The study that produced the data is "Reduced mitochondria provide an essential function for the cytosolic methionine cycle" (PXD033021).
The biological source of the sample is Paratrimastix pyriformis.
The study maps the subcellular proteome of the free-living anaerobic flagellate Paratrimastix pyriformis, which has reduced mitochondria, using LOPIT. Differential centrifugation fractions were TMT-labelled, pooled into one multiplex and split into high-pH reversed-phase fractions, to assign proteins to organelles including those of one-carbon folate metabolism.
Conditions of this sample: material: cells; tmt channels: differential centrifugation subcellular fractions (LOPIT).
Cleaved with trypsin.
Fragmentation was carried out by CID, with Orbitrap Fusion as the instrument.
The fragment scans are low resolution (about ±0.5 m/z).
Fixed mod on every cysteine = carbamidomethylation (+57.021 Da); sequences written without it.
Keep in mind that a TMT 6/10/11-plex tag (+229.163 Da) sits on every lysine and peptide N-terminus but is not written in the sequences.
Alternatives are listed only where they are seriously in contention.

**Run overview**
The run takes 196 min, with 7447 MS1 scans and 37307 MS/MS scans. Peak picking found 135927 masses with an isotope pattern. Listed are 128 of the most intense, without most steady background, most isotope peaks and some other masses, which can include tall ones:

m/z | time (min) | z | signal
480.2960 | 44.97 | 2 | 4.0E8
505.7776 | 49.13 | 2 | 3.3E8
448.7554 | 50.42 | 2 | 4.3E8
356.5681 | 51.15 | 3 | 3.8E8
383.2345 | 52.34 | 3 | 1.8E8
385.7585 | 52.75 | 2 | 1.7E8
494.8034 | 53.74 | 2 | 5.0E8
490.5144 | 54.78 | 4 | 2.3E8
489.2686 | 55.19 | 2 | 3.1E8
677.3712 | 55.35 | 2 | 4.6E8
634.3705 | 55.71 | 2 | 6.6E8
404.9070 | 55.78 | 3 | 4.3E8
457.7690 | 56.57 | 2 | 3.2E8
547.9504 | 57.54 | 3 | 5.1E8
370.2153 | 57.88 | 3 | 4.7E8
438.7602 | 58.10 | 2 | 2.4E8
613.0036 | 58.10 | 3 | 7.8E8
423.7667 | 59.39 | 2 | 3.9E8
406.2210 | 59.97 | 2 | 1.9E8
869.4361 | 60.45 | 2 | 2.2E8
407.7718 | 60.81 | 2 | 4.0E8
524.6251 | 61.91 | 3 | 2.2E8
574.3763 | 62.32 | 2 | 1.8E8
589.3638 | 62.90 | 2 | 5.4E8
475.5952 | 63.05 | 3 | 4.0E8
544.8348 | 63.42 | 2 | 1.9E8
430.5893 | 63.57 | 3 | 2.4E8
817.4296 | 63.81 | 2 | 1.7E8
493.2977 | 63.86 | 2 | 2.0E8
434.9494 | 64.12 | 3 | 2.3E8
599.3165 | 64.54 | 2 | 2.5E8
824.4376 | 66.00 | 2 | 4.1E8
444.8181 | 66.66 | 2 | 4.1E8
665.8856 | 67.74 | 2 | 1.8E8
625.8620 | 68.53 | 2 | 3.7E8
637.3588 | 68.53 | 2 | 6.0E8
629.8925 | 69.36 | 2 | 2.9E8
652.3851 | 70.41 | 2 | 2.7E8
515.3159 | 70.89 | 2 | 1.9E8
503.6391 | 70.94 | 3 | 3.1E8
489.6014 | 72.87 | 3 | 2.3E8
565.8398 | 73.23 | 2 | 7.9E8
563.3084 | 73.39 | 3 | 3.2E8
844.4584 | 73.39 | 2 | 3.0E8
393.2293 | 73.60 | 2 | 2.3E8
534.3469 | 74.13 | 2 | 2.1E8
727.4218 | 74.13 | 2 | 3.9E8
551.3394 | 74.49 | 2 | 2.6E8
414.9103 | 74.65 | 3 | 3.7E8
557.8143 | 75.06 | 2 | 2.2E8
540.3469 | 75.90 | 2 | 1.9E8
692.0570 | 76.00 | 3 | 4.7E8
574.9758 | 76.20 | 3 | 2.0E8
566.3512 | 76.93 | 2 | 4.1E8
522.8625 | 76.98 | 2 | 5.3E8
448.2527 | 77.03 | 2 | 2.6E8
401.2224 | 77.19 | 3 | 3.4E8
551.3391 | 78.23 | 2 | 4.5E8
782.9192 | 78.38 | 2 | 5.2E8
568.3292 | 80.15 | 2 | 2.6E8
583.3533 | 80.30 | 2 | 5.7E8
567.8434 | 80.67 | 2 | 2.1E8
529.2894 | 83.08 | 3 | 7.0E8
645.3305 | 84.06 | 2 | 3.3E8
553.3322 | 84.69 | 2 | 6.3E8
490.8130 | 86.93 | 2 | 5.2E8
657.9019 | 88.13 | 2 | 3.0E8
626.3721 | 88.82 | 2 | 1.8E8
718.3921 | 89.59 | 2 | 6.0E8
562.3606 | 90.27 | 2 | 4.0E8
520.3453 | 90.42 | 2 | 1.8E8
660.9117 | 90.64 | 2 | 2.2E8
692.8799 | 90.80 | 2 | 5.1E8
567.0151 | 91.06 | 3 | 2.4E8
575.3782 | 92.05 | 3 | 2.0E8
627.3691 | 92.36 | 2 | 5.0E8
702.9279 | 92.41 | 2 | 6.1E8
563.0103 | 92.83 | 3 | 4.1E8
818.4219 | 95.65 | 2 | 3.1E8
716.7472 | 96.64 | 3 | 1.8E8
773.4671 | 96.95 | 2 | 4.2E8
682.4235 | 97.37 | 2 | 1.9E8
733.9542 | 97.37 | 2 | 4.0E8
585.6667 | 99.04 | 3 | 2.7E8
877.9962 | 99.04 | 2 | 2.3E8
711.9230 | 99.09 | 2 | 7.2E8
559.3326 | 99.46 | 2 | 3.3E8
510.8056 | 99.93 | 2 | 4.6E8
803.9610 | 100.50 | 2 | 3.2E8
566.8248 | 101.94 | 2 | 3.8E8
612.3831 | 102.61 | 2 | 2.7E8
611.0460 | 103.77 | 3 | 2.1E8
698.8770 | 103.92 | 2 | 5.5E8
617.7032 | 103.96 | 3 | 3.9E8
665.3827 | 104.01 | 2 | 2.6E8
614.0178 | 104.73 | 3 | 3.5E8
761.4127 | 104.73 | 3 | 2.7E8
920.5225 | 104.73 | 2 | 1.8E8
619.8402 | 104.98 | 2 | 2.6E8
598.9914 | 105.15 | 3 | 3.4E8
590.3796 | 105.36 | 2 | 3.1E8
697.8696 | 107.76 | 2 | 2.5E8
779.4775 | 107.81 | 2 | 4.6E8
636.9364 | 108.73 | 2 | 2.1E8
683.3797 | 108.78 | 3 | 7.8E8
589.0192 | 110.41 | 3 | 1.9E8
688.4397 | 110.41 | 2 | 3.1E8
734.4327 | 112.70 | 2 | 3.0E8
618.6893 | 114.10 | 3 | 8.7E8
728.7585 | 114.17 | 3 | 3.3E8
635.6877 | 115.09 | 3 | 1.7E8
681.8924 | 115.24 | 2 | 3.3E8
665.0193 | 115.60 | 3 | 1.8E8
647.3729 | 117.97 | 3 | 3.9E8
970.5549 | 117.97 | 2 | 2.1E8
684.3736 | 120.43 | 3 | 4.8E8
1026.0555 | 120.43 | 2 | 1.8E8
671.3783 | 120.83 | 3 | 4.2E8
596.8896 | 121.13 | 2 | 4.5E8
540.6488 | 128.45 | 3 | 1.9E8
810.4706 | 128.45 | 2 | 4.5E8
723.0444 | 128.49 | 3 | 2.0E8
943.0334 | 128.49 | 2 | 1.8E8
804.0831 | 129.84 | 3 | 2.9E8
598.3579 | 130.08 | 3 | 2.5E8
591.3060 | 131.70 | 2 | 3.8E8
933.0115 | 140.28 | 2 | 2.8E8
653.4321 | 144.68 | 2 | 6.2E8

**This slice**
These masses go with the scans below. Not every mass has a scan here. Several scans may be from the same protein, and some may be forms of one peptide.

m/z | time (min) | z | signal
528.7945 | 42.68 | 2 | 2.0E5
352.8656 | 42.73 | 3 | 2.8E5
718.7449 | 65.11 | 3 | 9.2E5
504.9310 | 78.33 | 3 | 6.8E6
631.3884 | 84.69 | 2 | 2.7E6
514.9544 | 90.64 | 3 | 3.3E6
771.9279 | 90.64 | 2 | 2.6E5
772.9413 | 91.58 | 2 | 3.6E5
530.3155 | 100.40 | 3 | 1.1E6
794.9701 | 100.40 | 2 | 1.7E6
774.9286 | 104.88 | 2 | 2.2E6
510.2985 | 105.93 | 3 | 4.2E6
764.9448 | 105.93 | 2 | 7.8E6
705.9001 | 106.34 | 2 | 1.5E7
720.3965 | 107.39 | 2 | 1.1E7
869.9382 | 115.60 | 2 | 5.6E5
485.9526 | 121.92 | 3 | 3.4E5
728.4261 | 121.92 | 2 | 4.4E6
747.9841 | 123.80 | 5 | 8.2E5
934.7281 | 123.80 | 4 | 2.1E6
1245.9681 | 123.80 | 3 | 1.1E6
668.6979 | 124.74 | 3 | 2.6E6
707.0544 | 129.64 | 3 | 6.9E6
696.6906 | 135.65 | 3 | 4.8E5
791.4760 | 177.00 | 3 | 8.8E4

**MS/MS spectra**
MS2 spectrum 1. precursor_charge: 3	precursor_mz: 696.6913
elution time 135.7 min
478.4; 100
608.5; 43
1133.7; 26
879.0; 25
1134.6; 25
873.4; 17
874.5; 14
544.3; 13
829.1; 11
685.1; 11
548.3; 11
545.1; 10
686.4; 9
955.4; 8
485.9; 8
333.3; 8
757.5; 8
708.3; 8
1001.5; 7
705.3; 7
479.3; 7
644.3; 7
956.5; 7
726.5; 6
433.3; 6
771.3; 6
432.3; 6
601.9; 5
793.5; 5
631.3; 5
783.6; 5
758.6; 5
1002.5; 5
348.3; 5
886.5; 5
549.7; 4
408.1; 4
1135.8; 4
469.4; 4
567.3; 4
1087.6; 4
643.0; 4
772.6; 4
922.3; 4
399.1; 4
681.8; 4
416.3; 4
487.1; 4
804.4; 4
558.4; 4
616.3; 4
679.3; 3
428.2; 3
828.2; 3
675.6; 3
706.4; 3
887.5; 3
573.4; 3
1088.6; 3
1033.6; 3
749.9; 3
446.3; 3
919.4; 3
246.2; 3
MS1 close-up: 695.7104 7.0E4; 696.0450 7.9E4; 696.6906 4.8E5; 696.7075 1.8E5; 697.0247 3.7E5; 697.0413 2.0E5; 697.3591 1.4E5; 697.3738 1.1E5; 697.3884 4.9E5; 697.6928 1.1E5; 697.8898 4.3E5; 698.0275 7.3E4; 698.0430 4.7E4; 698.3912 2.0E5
Peptide: YFVSFPYPYM(+15.99)N(+0.98)GK - 0.98
From: leucine--tRNA ligase (PAPYR_1880, A0ABQ8URH5)
Interpreted peaks:
478.4  y6^2
608.5  y8^2
1133.7  b7
873.4  b5
548.3  y3
955.4  y6
485.9  b6^2
726.5  b4
433.3  y2
416.3  y2-NH3

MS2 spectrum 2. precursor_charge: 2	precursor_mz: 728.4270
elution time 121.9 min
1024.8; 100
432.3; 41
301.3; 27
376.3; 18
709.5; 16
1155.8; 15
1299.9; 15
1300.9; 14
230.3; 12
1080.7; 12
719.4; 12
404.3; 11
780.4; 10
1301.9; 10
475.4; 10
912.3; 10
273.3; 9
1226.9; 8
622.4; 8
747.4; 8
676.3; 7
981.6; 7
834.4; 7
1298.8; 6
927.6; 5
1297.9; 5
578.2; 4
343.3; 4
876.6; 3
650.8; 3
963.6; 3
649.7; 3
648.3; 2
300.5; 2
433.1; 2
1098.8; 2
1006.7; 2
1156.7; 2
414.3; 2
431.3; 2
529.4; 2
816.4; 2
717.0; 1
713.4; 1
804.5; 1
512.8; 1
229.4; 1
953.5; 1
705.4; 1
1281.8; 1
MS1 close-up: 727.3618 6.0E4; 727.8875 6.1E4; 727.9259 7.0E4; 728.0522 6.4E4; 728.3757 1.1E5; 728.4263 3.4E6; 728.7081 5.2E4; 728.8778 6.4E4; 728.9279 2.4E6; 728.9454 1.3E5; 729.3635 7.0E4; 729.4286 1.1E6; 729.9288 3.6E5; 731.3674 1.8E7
Peptide: AMPFASFVK - 0.99
From: leucine--tRNA ligase (PAPYR_1880, A0ABQ8URH5)
Interpreted peaks:
1024.8  y7
432.3  b2
301.3  b1
376.3  y1
709.5  y4
1155.8  y8
1080.7  b8
404.3  a2
780.4  y5
475.4  y2
273.3  a1
622.4  y3
747.4  b5
676.3  b4
981.6  b7
834.4  b6
927.6  y6
578.2  y8^2
963.6  b7-H2O
648.3  a4
433.1  b2 iso1
1156.7  y8 iso1
414.3  b2-H2O
529.4  b3

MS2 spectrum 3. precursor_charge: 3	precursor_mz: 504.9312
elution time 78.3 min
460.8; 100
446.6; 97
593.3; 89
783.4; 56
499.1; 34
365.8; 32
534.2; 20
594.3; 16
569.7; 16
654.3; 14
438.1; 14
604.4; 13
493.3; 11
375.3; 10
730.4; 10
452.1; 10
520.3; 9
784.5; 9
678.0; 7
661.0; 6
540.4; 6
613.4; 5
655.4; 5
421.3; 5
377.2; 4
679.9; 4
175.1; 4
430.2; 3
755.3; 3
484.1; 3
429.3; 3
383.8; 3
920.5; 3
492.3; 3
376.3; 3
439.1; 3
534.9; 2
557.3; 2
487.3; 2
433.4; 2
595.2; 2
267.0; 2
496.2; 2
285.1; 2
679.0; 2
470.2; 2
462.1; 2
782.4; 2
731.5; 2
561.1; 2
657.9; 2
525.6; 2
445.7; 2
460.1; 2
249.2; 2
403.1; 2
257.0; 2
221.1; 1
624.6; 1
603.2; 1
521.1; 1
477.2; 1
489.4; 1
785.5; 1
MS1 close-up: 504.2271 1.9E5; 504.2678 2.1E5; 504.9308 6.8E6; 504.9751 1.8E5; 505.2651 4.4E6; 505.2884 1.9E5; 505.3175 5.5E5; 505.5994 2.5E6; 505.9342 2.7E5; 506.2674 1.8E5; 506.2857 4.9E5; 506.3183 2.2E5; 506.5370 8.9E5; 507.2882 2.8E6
Peptide: FYNEHFASIR - 0.99
From: MIP plasma membrane transporter (PAPYR_6972, A0ABQ8UE09)
Interpreted peaks:
460.8  b5^2
446.6  y4
593.3  y5
783.4  b4
499.1  p-H2O^3
365.8  y6^2
534.2  b6^2
594.3  y5 iso1
569.7  b7^2
654.3  b3
604.4  b8-H2O^2
375.3  y3
730.4  y6
784.5  b4 iso1
540.4  b2
613.4  b8^2
655.4  b3 iso1
377.2  b1
175.1  y1
430.2  y7^2
429.3  y4-NH3
920.5  b5
376.3  y3 iso1
487.3  y8^2
731.5  y6 iso1

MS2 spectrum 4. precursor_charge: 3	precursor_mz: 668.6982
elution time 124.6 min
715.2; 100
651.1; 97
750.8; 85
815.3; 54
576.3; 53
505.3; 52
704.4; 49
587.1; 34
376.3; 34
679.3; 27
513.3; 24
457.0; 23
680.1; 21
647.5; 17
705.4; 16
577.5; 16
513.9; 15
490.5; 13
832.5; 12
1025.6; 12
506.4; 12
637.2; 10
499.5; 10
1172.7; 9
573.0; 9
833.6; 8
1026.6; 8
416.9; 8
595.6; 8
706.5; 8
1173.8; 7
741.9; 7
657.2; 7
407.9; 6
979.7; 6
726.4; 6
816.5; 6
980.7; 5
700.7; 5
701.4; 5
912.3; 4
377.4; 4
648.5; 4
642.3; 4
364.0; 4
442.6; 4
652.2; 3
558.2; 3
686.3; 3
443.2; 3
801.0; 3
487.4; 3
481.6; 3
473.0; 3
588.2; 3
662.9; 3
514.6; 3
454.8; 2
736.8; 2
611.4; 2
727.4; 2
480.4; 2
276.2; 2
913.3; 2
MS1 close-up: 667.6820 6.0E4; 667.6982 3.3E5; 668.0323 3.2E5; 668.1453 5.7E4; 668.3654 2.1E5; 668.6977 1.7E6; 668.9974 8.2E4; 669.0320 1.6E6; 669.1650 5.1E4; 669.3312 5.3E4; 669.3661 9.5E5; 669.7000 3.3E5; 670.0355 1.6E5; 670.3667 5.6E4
Peptide: LHMDWLFQGAAEK - 0.99
From: Eukaryotic translation initiation factor 4G (PAPYR_1561, A0ABQ8URW8)
Interpreted peaks:
715.2  b10^2
651.1  b8^2
750.8  b11^2
815.3  b12^2
576.3  y3
505.3  y2
704.4  y5
587.1  b7^2
376.3  y1
679.3  b9^2
513.3  b6^2
457.0  b5^2
647.5  y4
705.4  y5 iso1
577.5  y3 iso1
490.5  y7^2
832.5  y6
1025.6  b6
506.4  y2 iso1
1172.7  b7
1026.6  b6 iso1
416.9  y6^2
1173.8  b7 iso1
979.7  y7
726.4  b4
377.4  y1 iso1
648.5  y4 iso1
487.4  y2-H2O
611.4  b3
727.4  b4 iso1
480.4  b2

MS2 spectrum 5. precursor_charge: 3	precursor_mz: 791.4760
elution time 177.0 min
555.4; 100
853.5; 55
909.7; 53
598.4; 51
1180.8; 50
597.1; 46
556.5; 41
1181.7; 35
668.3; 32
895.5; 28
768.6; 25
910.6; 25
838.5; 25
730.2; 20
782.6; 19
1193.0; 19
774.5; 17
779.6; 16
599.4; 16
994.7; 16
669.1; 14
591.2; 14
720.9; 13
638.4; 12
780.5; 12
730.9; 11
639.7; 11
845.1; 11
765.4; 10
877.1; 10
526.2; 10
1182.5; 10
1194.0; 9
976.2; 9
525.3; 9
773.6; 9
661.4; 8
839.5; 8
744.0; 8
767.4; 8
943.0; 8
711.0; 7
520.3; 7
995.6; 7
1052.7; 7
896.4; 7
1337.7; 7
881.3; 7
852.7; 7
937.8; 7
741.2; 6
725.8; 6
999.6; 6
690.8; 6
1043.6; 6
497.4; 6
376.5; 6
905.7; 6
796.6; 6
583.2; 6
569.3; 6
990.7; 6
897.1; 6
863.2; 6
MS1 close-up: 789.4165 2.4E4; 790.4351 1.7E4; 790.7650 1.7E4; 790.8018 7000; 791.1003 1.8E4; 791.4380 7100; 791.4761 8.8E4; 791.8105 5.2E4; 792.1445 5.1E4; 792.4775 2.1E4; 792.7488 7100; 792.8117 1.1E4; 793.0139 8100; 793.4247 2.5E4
Peptide: ALAIPADLGEPSLGGLLPGLLR - 0.90
From: Uncharacterized protein (PAPYR_10352, A0ABQ8U675)
Interpreted peaks:
555.4  y5
909.7  b17^2
598.4  b4
1180.8  b10
597.1  y12^2
556.5  y5 iso1
1181.7  b10 iso1
668.3  y6
895.5  y9
838.5  y8
1193.0  y12
599.4  b4 iso1
994.7  b8
669.1  y6 iso1
639.7  b11^2
1194.0  y12 iso1
661.4  y13^2
995.6  b8 iso1
896.4  y9 iso1
796.6  b15^2
990.7  y10-H2O

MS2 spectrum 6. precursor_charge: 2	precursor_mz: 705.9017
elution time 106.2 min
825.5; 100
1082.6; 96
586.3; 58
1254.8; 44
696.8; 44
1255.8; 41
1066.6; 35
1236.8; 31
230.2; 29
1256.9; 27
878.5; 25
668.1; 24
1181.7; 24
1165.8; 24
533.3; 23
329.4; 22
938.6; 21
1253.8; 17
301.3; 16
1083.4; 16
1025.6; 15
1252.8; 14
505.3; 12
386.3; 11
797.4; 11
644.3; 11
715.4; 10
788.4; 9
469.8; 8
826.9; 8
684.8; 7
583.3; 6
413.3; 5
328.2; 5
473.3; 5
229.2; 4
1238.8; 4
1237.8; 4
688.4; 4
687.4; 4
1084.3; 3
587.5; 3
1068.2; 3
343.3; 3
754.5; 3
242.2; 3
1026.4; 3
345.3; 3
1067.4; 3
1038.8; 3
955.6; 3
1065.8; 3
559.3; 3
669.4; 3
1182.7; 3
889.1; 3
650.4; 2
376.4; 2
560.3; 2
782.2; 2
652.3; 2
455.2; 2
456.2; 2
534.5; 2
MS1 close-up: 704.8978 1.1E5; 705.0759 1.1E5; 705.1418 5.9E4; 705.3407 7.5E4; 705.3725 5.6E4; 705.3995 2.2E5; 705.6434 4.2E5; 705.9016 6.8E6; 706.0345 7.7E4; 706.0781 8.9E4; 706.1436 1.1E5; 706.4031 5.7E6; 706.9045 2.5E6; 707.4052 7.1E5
Peptide: VGFYELQVAR - 0.99
From: leucine--tRNA ligase (PAPYR_1880, A0ABQ8URH5)
Interpreted peaks:
825.5  b5
1082.6  y9
586.3  y5
696.8  p-H2O^2
1066.6  b7
1236.8  b9
878.5  y7
1165.8  b8
533.3  b3
329.4  b1
938.6  b6
301.3  a1
1025.6  y8
505.3  a3
386.3  b2
797.4  a5
715.4  y6
328.2  y3-NH3
473.3  y4
229.2  y2-NH3
1237.8  b9 iso1
587.5  y5 iso1
1026.4  y8 iso1
345.3  y3
455.2  y4-H2O
534.5  b3 iso1

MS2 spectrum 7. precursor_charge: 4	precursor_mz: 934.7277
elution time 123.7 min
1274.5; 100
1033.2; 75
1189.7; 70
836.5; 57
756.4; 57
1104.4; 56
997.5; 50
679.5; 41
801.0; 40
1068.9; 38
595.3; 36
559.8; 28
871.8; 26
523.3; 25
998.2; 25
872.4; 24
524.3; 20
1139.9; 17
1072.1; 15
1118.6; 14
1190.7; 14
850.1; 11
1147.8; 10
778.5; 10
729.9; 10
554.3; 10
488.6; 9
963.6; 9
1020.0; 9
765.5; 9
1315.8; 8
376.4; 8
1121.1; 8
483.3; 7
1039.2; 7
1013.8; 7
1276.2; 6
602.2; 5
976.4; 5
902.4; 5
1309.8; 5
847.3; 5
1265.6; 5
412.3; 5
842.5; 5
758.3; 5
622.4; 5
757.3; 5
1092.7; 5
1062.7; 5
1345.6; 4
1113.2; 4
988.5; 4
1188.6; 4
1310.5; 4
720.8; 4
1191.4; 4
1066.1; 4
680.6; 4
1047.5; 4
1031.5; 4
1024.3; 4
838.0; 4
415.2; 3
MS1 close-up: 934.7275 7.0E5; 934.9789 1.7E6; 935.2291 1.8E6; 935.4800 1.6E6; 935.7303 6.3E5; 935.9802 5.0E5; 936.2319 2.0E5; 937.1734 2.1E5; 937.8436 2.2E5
Peptide: DQESSAEAAAPATAAAAPAAAATSGFQEGQVGVFK - 0.99
From: leucine--tRNA ligase (PAPYR_1880, A0ABQ8URH5)
Interpreted peaks:
1274.5  y25^2
1033.2  y19^2
1189.7  b10
836.5  b16^2
756.4  y12^2
1104.4  y21^2
997.5  y18^2
679.5  y4
801.0  b15^2
1068.9  y20^2
559.8  b9^2
871.8  b17^2
523.3  y2
1139.9  y22^2
1118.6  b9
1190.7  b10 iso1
1147.8  b24-H2O^2
778.5  y5
729.9  b13^2
963.6  y7
765.5  b14^2
376.4  y1
602.2  b3
976.4  b7
1309.8  y26^2
847.3  b6
842.5  y14^2
758.3  b5-H2O
622.4  y3
1092.7  y8
1062.7  b22^2
1113.2  b23^2
680.6  y4 iso1
1047.5  b8

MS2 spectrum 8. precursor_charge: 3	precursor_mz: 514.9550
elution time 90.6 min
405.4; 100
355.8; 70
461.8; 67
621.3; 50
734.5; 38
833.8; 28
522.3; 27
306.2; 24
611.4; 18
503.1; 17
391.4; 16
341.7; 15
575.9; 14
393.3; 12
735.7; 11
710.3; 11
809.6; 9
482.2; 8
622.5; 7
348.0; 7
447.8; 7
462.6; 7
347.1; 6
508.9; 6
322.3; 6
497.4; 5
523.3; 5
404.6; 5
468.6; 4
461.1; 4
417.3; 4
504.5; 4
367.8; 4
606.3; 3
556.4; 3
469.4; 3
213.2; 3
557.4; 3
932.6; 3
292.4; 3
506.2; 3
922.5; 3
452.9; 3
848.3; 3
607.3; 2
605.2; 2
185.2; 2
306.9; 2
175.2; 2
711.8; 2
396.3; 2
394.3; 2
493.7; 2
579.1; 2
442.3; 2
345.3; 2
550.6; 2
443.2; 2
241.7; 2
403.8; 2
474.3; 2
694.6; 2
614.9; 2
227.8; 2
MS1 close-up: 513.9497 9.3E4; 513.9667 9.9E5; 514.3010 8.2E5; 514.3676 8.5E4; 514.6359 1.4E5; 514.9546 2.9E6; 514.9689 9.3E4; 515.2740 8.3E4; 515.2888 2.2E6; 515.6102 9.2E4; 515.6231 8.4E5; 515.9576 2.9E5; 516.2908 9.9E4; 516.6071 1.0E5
Peptide: DHEVVLVEAFR - 0.99
From: Eukaryotic translation initiation factor 4G (PAPYR_1561, A0ABQ8URW8)
Interpreted peaks:
405.4  b5^2
355.8  b4^2
461.8  b6^2
621.3  y5
734.5  y6
833.8  y7
522.3  y4
306.2  b3^2
611.4  b3 or b9^2
575.9  b8^2
393.3  y3
710.3  b4
809.6  b5
482.2  b2
322.3  y2
523.3  y4 iso1
417.3  y7^2
367.8  y6^2
932.6  y8
922.5  b6
175.2  y1
394.3  y3 iso1

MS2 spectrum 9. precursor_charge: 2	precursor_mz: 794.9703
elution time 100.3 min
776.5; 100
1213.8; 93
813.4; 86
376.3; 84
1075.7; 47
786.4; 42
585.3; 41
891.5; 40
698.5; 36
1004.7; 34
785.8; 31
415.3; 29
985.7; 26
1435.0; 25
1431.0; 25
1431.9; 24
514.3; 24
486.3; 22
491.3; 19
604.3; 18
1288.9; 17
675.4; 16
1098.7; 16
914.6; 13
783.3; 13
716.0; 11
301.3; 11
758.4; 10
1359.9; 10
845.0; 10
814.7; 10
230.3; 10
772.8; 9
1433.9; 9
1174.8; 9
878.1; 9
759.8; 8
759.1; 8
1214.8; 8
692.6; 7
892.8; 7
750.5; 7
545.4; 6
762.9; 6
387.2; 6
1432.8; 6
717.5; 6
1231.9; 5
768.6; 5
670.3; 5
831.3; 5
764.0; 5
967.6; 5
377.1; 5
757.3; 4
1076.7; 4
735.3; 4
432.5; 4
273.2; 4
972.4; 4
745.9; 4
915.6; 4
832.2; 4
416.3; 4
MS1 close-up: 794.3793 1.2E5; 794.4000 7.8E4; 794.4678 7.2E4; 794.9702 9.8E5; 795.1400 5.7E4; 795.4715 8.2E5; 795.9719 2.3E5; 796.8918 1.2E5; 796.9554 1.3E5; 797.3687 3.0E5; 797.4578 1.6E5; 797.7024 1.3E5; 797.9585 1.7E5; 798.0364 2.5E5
Peptide: ANVALDTALDK - 0.99
From: MIP plasma membrane transporter (PAPYR_6972, A0ABQ8UE09)
Interpreted peaks:
776.5  y5
1213.8  b10
813.4  b6
376.3  y1
1075.7  y8
786.4  p-H2O^2
585.3  b4
891.5  y6
698.5  b5
1004.7  y7
415.3  b2
985.7  b8
514.3  b3
486.3  a3
491.3  y2
604.3  y3
1288.9  y10
675.4  y4
1098.7  b9
914.6  b7
301.3  b1
758.4  y5-H2O
1174.8  y9
1214.8  b10 iso1
387.2  a2
967.6  b8-H2O
377.1  y1 iso1
1076.7  y8 iso1
273.2  a1
915.6  b7 iso1
416.3  b2 iso1

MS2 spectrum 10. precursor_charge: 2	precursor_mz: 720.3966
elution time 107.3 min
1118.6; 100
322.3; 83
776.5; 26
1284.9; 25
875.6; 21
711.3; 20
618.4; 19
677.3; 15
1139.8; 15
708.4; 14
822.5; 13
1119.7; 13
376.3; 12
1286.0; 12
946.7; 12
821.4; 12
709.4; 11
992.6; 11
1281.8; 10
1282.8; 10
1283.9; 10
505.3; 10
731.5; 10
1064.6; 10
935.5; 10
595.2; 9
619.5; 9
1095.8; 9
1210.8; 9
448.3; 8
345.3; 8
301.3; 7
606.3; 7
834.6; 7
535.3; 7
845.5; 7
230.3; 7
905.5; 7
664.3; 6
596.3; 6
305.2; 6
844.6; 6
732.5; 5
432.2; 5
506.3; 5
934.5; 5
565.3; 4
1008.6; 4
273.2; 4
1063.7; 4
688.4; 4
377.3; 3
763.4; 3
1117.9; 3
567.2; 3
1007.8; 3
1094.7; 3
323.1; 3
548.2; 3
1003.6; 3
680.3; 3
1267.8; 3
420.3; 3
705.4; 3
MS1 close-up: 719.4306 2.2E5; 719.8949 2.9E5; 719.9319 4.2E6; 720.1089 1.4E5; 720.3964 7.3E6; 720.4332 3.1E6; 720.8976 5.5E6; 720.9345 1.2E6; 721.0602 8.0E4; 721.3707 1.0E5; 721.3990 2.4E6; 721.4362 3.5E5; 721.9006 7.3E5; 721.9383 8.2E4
Peptide: AFSAAVVAGDFR - 0.99
From: MIP plasma membrane transporter (PAPYR_6972, A0ABQ8UE09)
Interpreted peaks:
1118.6  b10
322.3  y2
776.5  b6
875.6  b7
711.3  p-H2O^2
677.3  b5
1139.8  y11
1119.7  b10 iso1
946.7  b8
992.6  y10
448.3  b2
301.3  b1
606.3  b4
834.6  y8
535.3  b3
905.5  y9
664.3  y6
305.2  y2-NH3
565.3  y5
273.2  a1
763.4  y7
1003.6  b9

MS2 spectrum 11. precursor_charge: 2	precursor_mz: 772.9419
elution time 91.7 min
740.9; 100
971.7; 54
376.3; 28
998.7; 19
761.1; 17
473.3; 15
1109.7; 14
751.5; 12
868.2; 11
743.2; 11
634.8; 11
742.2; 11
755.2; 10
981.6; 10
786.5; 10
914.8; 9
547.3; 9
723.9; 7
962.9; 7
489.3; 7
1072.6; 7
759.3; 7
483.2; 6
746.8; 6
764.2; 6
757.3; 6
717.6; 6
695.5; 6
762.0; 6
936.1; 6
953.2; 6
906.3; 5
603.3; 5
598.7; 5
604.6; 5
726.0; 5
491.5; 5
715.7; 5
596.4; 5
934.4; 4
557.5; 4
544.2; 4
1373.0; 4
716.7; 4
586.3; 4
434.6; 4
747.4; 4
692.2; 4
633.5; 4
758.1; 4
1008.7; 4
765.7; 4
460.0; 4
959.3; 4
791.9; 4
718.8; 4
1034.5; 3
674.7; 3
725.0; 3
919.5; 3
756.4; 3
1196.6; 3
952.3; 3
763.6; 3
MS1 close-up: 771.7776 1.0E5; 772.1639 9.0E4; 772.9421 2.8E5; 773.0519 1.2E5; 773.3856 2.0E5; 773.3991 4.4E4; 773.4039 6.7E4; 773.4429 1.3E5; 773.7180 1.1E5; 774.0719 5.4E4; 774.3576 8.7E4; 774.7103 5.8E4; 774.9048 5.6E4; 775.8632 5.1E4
Peptide: M(+15.99)GIPDAEIPK - 0.99
From: leucine--tRNA ligase (PAPYR_1880, A0ABQ8URH5)
Interpreted peaks:
376.3  y1
998.7  y7
473.3  y2
981.6  y7-NH3
786.5  y5
547.3  b3
1072.6  b8
759.3  b5
586.3  y3

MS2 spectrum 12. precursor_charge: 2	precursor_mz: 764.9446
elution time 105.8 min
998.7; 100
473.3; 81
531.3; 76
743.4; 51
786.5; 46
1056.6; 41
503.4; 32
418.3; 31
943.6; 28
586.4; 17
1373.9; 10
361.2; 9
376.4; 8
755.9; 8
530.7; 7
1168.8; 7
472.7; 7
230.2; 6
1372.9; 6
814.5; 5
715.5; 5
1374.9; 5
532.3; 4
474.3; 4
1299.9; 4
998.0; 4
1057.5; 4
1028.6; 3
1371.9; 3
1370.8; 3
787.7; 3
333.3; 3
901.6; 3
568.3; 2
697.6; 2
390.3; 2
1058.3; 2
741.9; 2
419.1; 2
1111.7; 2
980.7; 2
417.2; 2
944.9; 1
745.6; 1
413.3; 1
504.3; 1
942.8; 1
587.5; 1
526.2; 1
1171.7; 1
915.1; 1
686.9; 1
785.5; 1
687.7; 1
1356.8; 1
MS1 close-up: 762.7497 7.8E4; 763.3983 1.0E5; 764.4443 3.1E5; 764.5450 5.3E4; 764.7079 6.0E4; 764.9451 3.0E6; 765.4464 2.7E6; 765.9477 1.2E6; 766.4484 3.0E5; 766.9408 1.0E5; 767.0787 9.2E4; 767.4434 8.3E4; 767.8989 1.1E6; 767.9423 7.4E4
Relative to scan 11, the neutral mass is about 15.99 Da lighter. Recurring here: that scan's y1, y2, y3, y5 and y7. Shifted by that mass: scan 11's b3 to 531.3, b5 to 743.4, b8 to 1056.6.
Peptide: MGIPDAEIPK - 0.99
From: leucine--tRNA ligase (PAPYR_1880, A0ABQ8URH5)
Interpreted peaks:
998.7  y7
473.3  y2
531.3  b3
743.4  b5
786.5  y5
1056.6  b8
503.4  a3
418.3  b2
943.6  b7
586.4  y3
361.2  b1
376.4  y1
755.9  p-H2O^2
1168.8  y9
814.5  b6
715.5  y4
532.3  b3 iso1
474.3  y2 iso1
1057.5  b8 iso1
1028.6  a8
787.7  y5 iso1
333.3  a1
901.6  y6
390.3  a2
419.1  b2 iso1
587.5  y3 iso1

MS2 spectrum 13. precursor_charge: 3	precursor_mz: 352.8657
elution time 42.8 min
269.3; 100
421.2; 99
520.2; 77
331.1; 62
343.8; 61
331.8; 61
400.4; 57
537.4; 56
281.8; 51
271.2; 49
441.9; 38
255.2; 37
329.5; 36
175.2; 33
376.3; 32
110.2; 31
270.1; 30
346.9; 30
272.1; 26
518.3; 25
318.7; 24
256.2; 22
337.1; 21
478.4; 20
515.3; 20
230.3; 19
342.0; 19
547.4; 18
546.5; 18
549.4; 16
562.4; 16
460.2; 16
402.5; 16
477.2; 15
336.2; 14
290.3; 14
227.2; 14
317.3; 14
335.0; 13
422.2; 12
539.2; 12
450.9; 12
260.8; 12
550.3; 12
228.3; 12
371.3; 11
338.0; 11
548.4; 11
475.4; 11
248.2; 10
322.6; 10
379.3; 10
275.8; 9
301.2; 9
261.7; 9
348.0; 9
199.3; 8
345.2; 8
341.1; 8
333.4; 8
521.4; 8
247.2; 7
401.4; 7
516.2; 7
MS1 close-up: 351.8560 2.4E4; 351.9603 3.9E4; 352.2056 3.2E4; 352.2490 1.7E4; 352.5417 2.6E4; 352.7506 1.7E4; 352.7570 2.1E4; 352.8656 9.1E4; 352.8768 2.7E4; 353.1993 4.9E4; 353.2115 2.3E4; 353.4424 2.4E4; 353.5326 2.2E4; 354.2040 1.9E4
Peptide: VAHVMDR - 0.95
From: MIP plasma membrane transporter (PAPYR_6972, A0ABQ8UE09)
Interpreted peaks:
269.3  b3^2
421.2  y3
520.2  y4
400.4  b2
537.4  b3
441.9  b6^2
329.5  y5^2
175.2  y1
110.2  immonium H
346.9  p-H2O^3
318.7  b4^2
290.3  y2
422.2  y3 iso1
260.8  y4^2
301.2  a1
521.4  y4 iso1
401.4  b2 iso1

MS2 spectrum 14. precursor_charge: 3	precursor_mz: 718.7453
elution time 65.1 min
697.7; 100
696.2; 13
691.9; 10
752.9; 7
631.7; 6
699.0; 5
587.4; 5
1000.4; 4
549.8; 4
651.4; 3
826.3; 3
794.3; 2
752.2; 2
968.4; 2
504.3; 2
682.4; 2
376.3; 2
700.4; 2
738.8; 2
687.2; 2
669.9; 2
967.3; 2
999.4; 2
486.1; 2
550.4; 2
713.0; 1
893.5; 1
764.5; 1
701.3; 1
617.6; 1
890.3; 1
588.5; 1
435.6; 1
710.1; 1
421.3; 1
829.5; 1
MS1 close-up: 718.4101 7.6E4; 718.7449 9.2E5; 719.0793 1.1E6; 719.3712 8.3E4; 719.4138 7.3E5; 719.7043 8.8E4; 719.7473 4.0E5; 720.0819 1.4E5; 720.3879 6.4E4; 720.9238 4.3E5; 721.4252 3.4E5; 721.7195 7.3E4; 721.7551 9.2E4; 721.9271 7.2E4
Peptide: KGPGATQYEIM(+15.99)QK - 0.99
From: leucine--tRNA ligase (PAPYR_1880, A0ABQ8URH5)
Interpreted peaks:
696.2  b9^2
587.4  b1
549.8  b7^2
651.4  y3
826.3  b11^2
504.3  y2
376.3  y1
588.5  b1 iso1

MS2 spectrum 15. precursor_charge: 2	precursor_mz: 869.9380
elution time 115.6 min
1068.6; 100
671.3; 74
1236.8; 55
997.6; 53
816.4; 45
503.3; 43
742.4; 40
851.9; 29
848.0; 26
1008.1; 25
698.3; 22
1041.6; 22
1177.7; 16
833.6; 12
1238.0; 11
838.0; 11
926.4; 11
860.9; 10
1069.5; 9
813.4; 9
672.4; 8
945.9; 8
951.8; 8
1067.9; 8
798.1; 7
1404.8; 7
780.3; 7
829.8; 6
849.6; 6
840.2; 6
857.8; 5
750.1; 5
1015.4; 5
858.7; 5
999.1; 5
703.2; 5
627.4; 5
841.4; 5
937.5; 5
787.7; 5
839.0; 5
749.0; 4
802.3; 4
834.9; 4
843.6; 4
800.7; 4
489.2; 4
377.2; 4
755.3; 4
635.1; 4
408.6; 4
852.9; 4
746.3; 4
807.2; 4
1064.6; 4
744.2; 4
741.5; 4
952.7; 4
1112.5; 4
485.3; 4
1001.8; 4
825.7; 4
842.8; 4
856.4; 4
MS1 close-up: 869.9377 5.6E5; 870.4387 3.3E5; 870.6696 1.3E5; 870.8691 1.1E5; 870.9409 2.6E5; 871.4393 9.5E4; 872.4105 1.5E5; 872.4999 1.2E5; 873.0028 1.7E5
Peptide: FYSAPMAAPAPASTQ - 0.99
From: leucine--tRNA ligase (PAPYR_1880, A0ABQ8URH5)
Interpreted peaks:
1068.6  b8
671.3  y7
1236.8  b10
997.6  b7
503.3  y5
742.4  y8
698.3  b4
1041.6  y11
926.4  b6
860.9  p-H2O^2
1069.5  b8 iso1
813.4  y9
672.4  y7 iso1
1404.8  b12
627.4  b3
377.2  b1
1112.5  y12
485.3  y5-H2O

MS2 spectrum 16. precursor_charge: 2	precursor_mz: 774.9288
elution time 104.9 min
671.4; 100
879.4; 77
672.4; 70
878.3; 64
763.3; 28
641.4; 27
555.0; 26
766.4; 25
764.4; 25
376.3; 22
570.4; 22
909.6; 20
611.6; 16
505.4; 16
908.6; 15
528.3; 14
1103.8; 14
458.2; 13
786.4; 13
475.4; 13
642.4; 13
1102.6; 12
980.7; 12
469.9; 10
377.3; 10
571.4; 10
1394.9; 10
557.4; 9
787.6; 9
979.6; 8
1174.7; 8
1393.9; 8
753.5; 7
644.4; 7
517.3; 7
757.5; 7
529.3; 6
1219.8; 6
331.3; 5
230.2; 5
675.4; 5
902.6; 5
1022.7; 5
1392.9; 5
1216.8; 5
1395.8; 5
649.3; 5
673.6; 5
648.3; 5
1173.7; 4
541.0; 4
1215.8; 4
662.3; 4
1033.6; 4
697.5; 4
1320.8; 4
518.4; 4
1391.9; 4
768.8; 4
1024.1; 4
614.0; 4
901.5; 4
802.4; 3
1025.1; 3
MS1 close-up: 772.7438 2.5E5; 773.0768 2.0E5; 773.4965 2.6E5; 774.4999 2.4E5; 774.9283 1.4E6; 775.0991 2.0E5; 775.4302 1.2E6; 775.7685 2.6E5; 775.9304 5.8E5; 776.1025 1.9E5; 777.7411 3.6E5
Peptide: TWMDDPVVK - 0.99
From: Eukaryotic translation initiation factor 4G (PAPYR_1561, A0ABQ8URW8)
Interpreted peaks:
671.4  y4
878.3  b5
763.3  b4
376.3  y1
458.2  y2-NH3
786.4  y5
475.4  y2
557.4  y3-NH3
517.3  b2
331.3  b1
648.3  b3
901.5  y6

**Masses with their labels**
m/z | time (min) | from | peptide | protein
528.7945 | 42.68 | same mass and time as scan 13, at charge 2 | VAHVMDR | MIP plasma membrane transporter (A0ABQ8UE09)
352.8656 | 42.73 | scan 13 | VAHVMDR | MIP plasma membrane transporter (A0ABQ8UE09)
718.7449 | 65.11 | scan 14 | KGPGATQYEIM(+15.99)QK | leucine--tRNA ligase (A0ABQ8URH5)
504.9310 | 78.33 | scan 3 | FYNEHFASIR | MIP plasma membrane transporter (A0ABQ8UE09)
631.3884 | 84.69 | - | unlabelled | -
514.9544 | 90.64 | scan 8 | DHEVVLVEAFR | Eukaryotic translation initiation factor 4G (A0ABQ8URW8)
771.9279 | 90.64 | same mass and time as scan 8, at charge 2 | DHEVVLVEAFR | Eukaryotic translation initiation factor 4G (A0ABQ8URW8)
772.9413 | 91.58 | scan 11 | M(+15.99)GIPDAEIPK | leucine--tRNA ligase (A0ABQ8URH5)
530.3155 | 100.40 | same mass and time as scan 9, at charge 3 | ANVALDTALDK | MIP plasma membrane transporter (A0ABQ8UE09)
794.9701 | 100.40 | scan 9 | ANVALDTALDK | MIP plasma membrane transporter (A0ABQ8UE09)
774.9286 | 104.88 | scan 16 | TWMDDPVVK | Eukaryotic translation initiation factor 4G (A0ABQ8URW8)
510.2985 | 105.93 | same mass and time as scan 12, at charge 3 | MGIPDAEIPK | leucine--tRNA ligase (A0ABQ8URH5)
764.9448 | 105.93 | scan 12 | MGIPDAEIPK | leucine--tRNA ligase (A0ABQ8URH5)
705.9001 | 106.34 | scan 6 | VGFYELQVAR | leucine--tRNA ligase (A0ABQ8URH5)
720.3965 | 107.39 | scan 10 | AFSAAVVAGDFR | MIP plasma membrane transporter (A0ABQ8UE09)
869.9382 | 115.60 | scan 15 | FYSAPMAAPAPASTQ | leucine--tRNA ligase (A0ABQ8URH5)
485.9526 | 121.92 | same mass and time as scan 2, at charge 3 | AMPFASFVK | leucine--tRNA ligase (A0ABQ8URH5)
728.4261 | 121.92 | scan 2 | AMPFASFVK | leucine--tRNA ligase (A0ABQ8URH5)
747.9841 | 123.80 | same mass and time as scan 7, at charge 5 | DQESSAEAAAPATAAAAPAAAATSGFQEGQVGVFK | leucine--tRNA ligase (A0ABQ8URH5)
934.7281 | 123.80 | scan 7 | DQESSAEAAAPATAAAAPAAAATSGFQEGQVGVFK | leucine--tRNA ligase (A0ABQ8URH5)
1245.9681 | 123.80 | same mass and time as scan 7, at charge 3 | DQESSAEAAAPATAAAAPAAAATSGFQEGQVGVFK | leucine--tRNA ligase (A0ABQ8URH5)
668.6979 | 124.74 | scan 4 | LHMDWLFQGAAEK | Eukaryotic translation initiation factor 4G (A0ABQ8URW8)
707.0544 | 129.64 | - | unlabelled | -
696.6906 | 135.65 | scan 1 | YFVSFPYPYM(+15.99)N(+0.98)GK | leucine--tRNA ligase (A0ABQ8URH5)
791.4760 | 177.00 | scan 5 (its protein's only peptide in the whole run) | ALAIPADLGEPSLGGLLPGLLR | Uncharacterized protein (A0ABQ8U675) (rests on one peptide)

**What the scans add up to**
- Scans 1, 2, 6, 7, 11, 12, 14 and 15: 7 peptides of leucine--tRNA ligase (PAPYR_1880, A0ABQ8URH5). These scans cover residues 53-65, 119-153, 163-185, 893-902, 1056-1064 and 1151-1165 of its 1165 residues.
- Scans 3, 9, 10 and 13: 4 peptides of MIP plasma membrane transporter (PAPYR_6972, A0ABQ8UE09). These scans cover residues 7-24, 31-40 and 243-254 of its 291 residues.
- Scans 4, 8 and 16: 3 peptides of Eukaryotic translation initiation factor 4G (PAPYR_1561, A0ABQ8URW8). These scans cover residues 1165-1177 and 1284-1303 of its 1333 residues.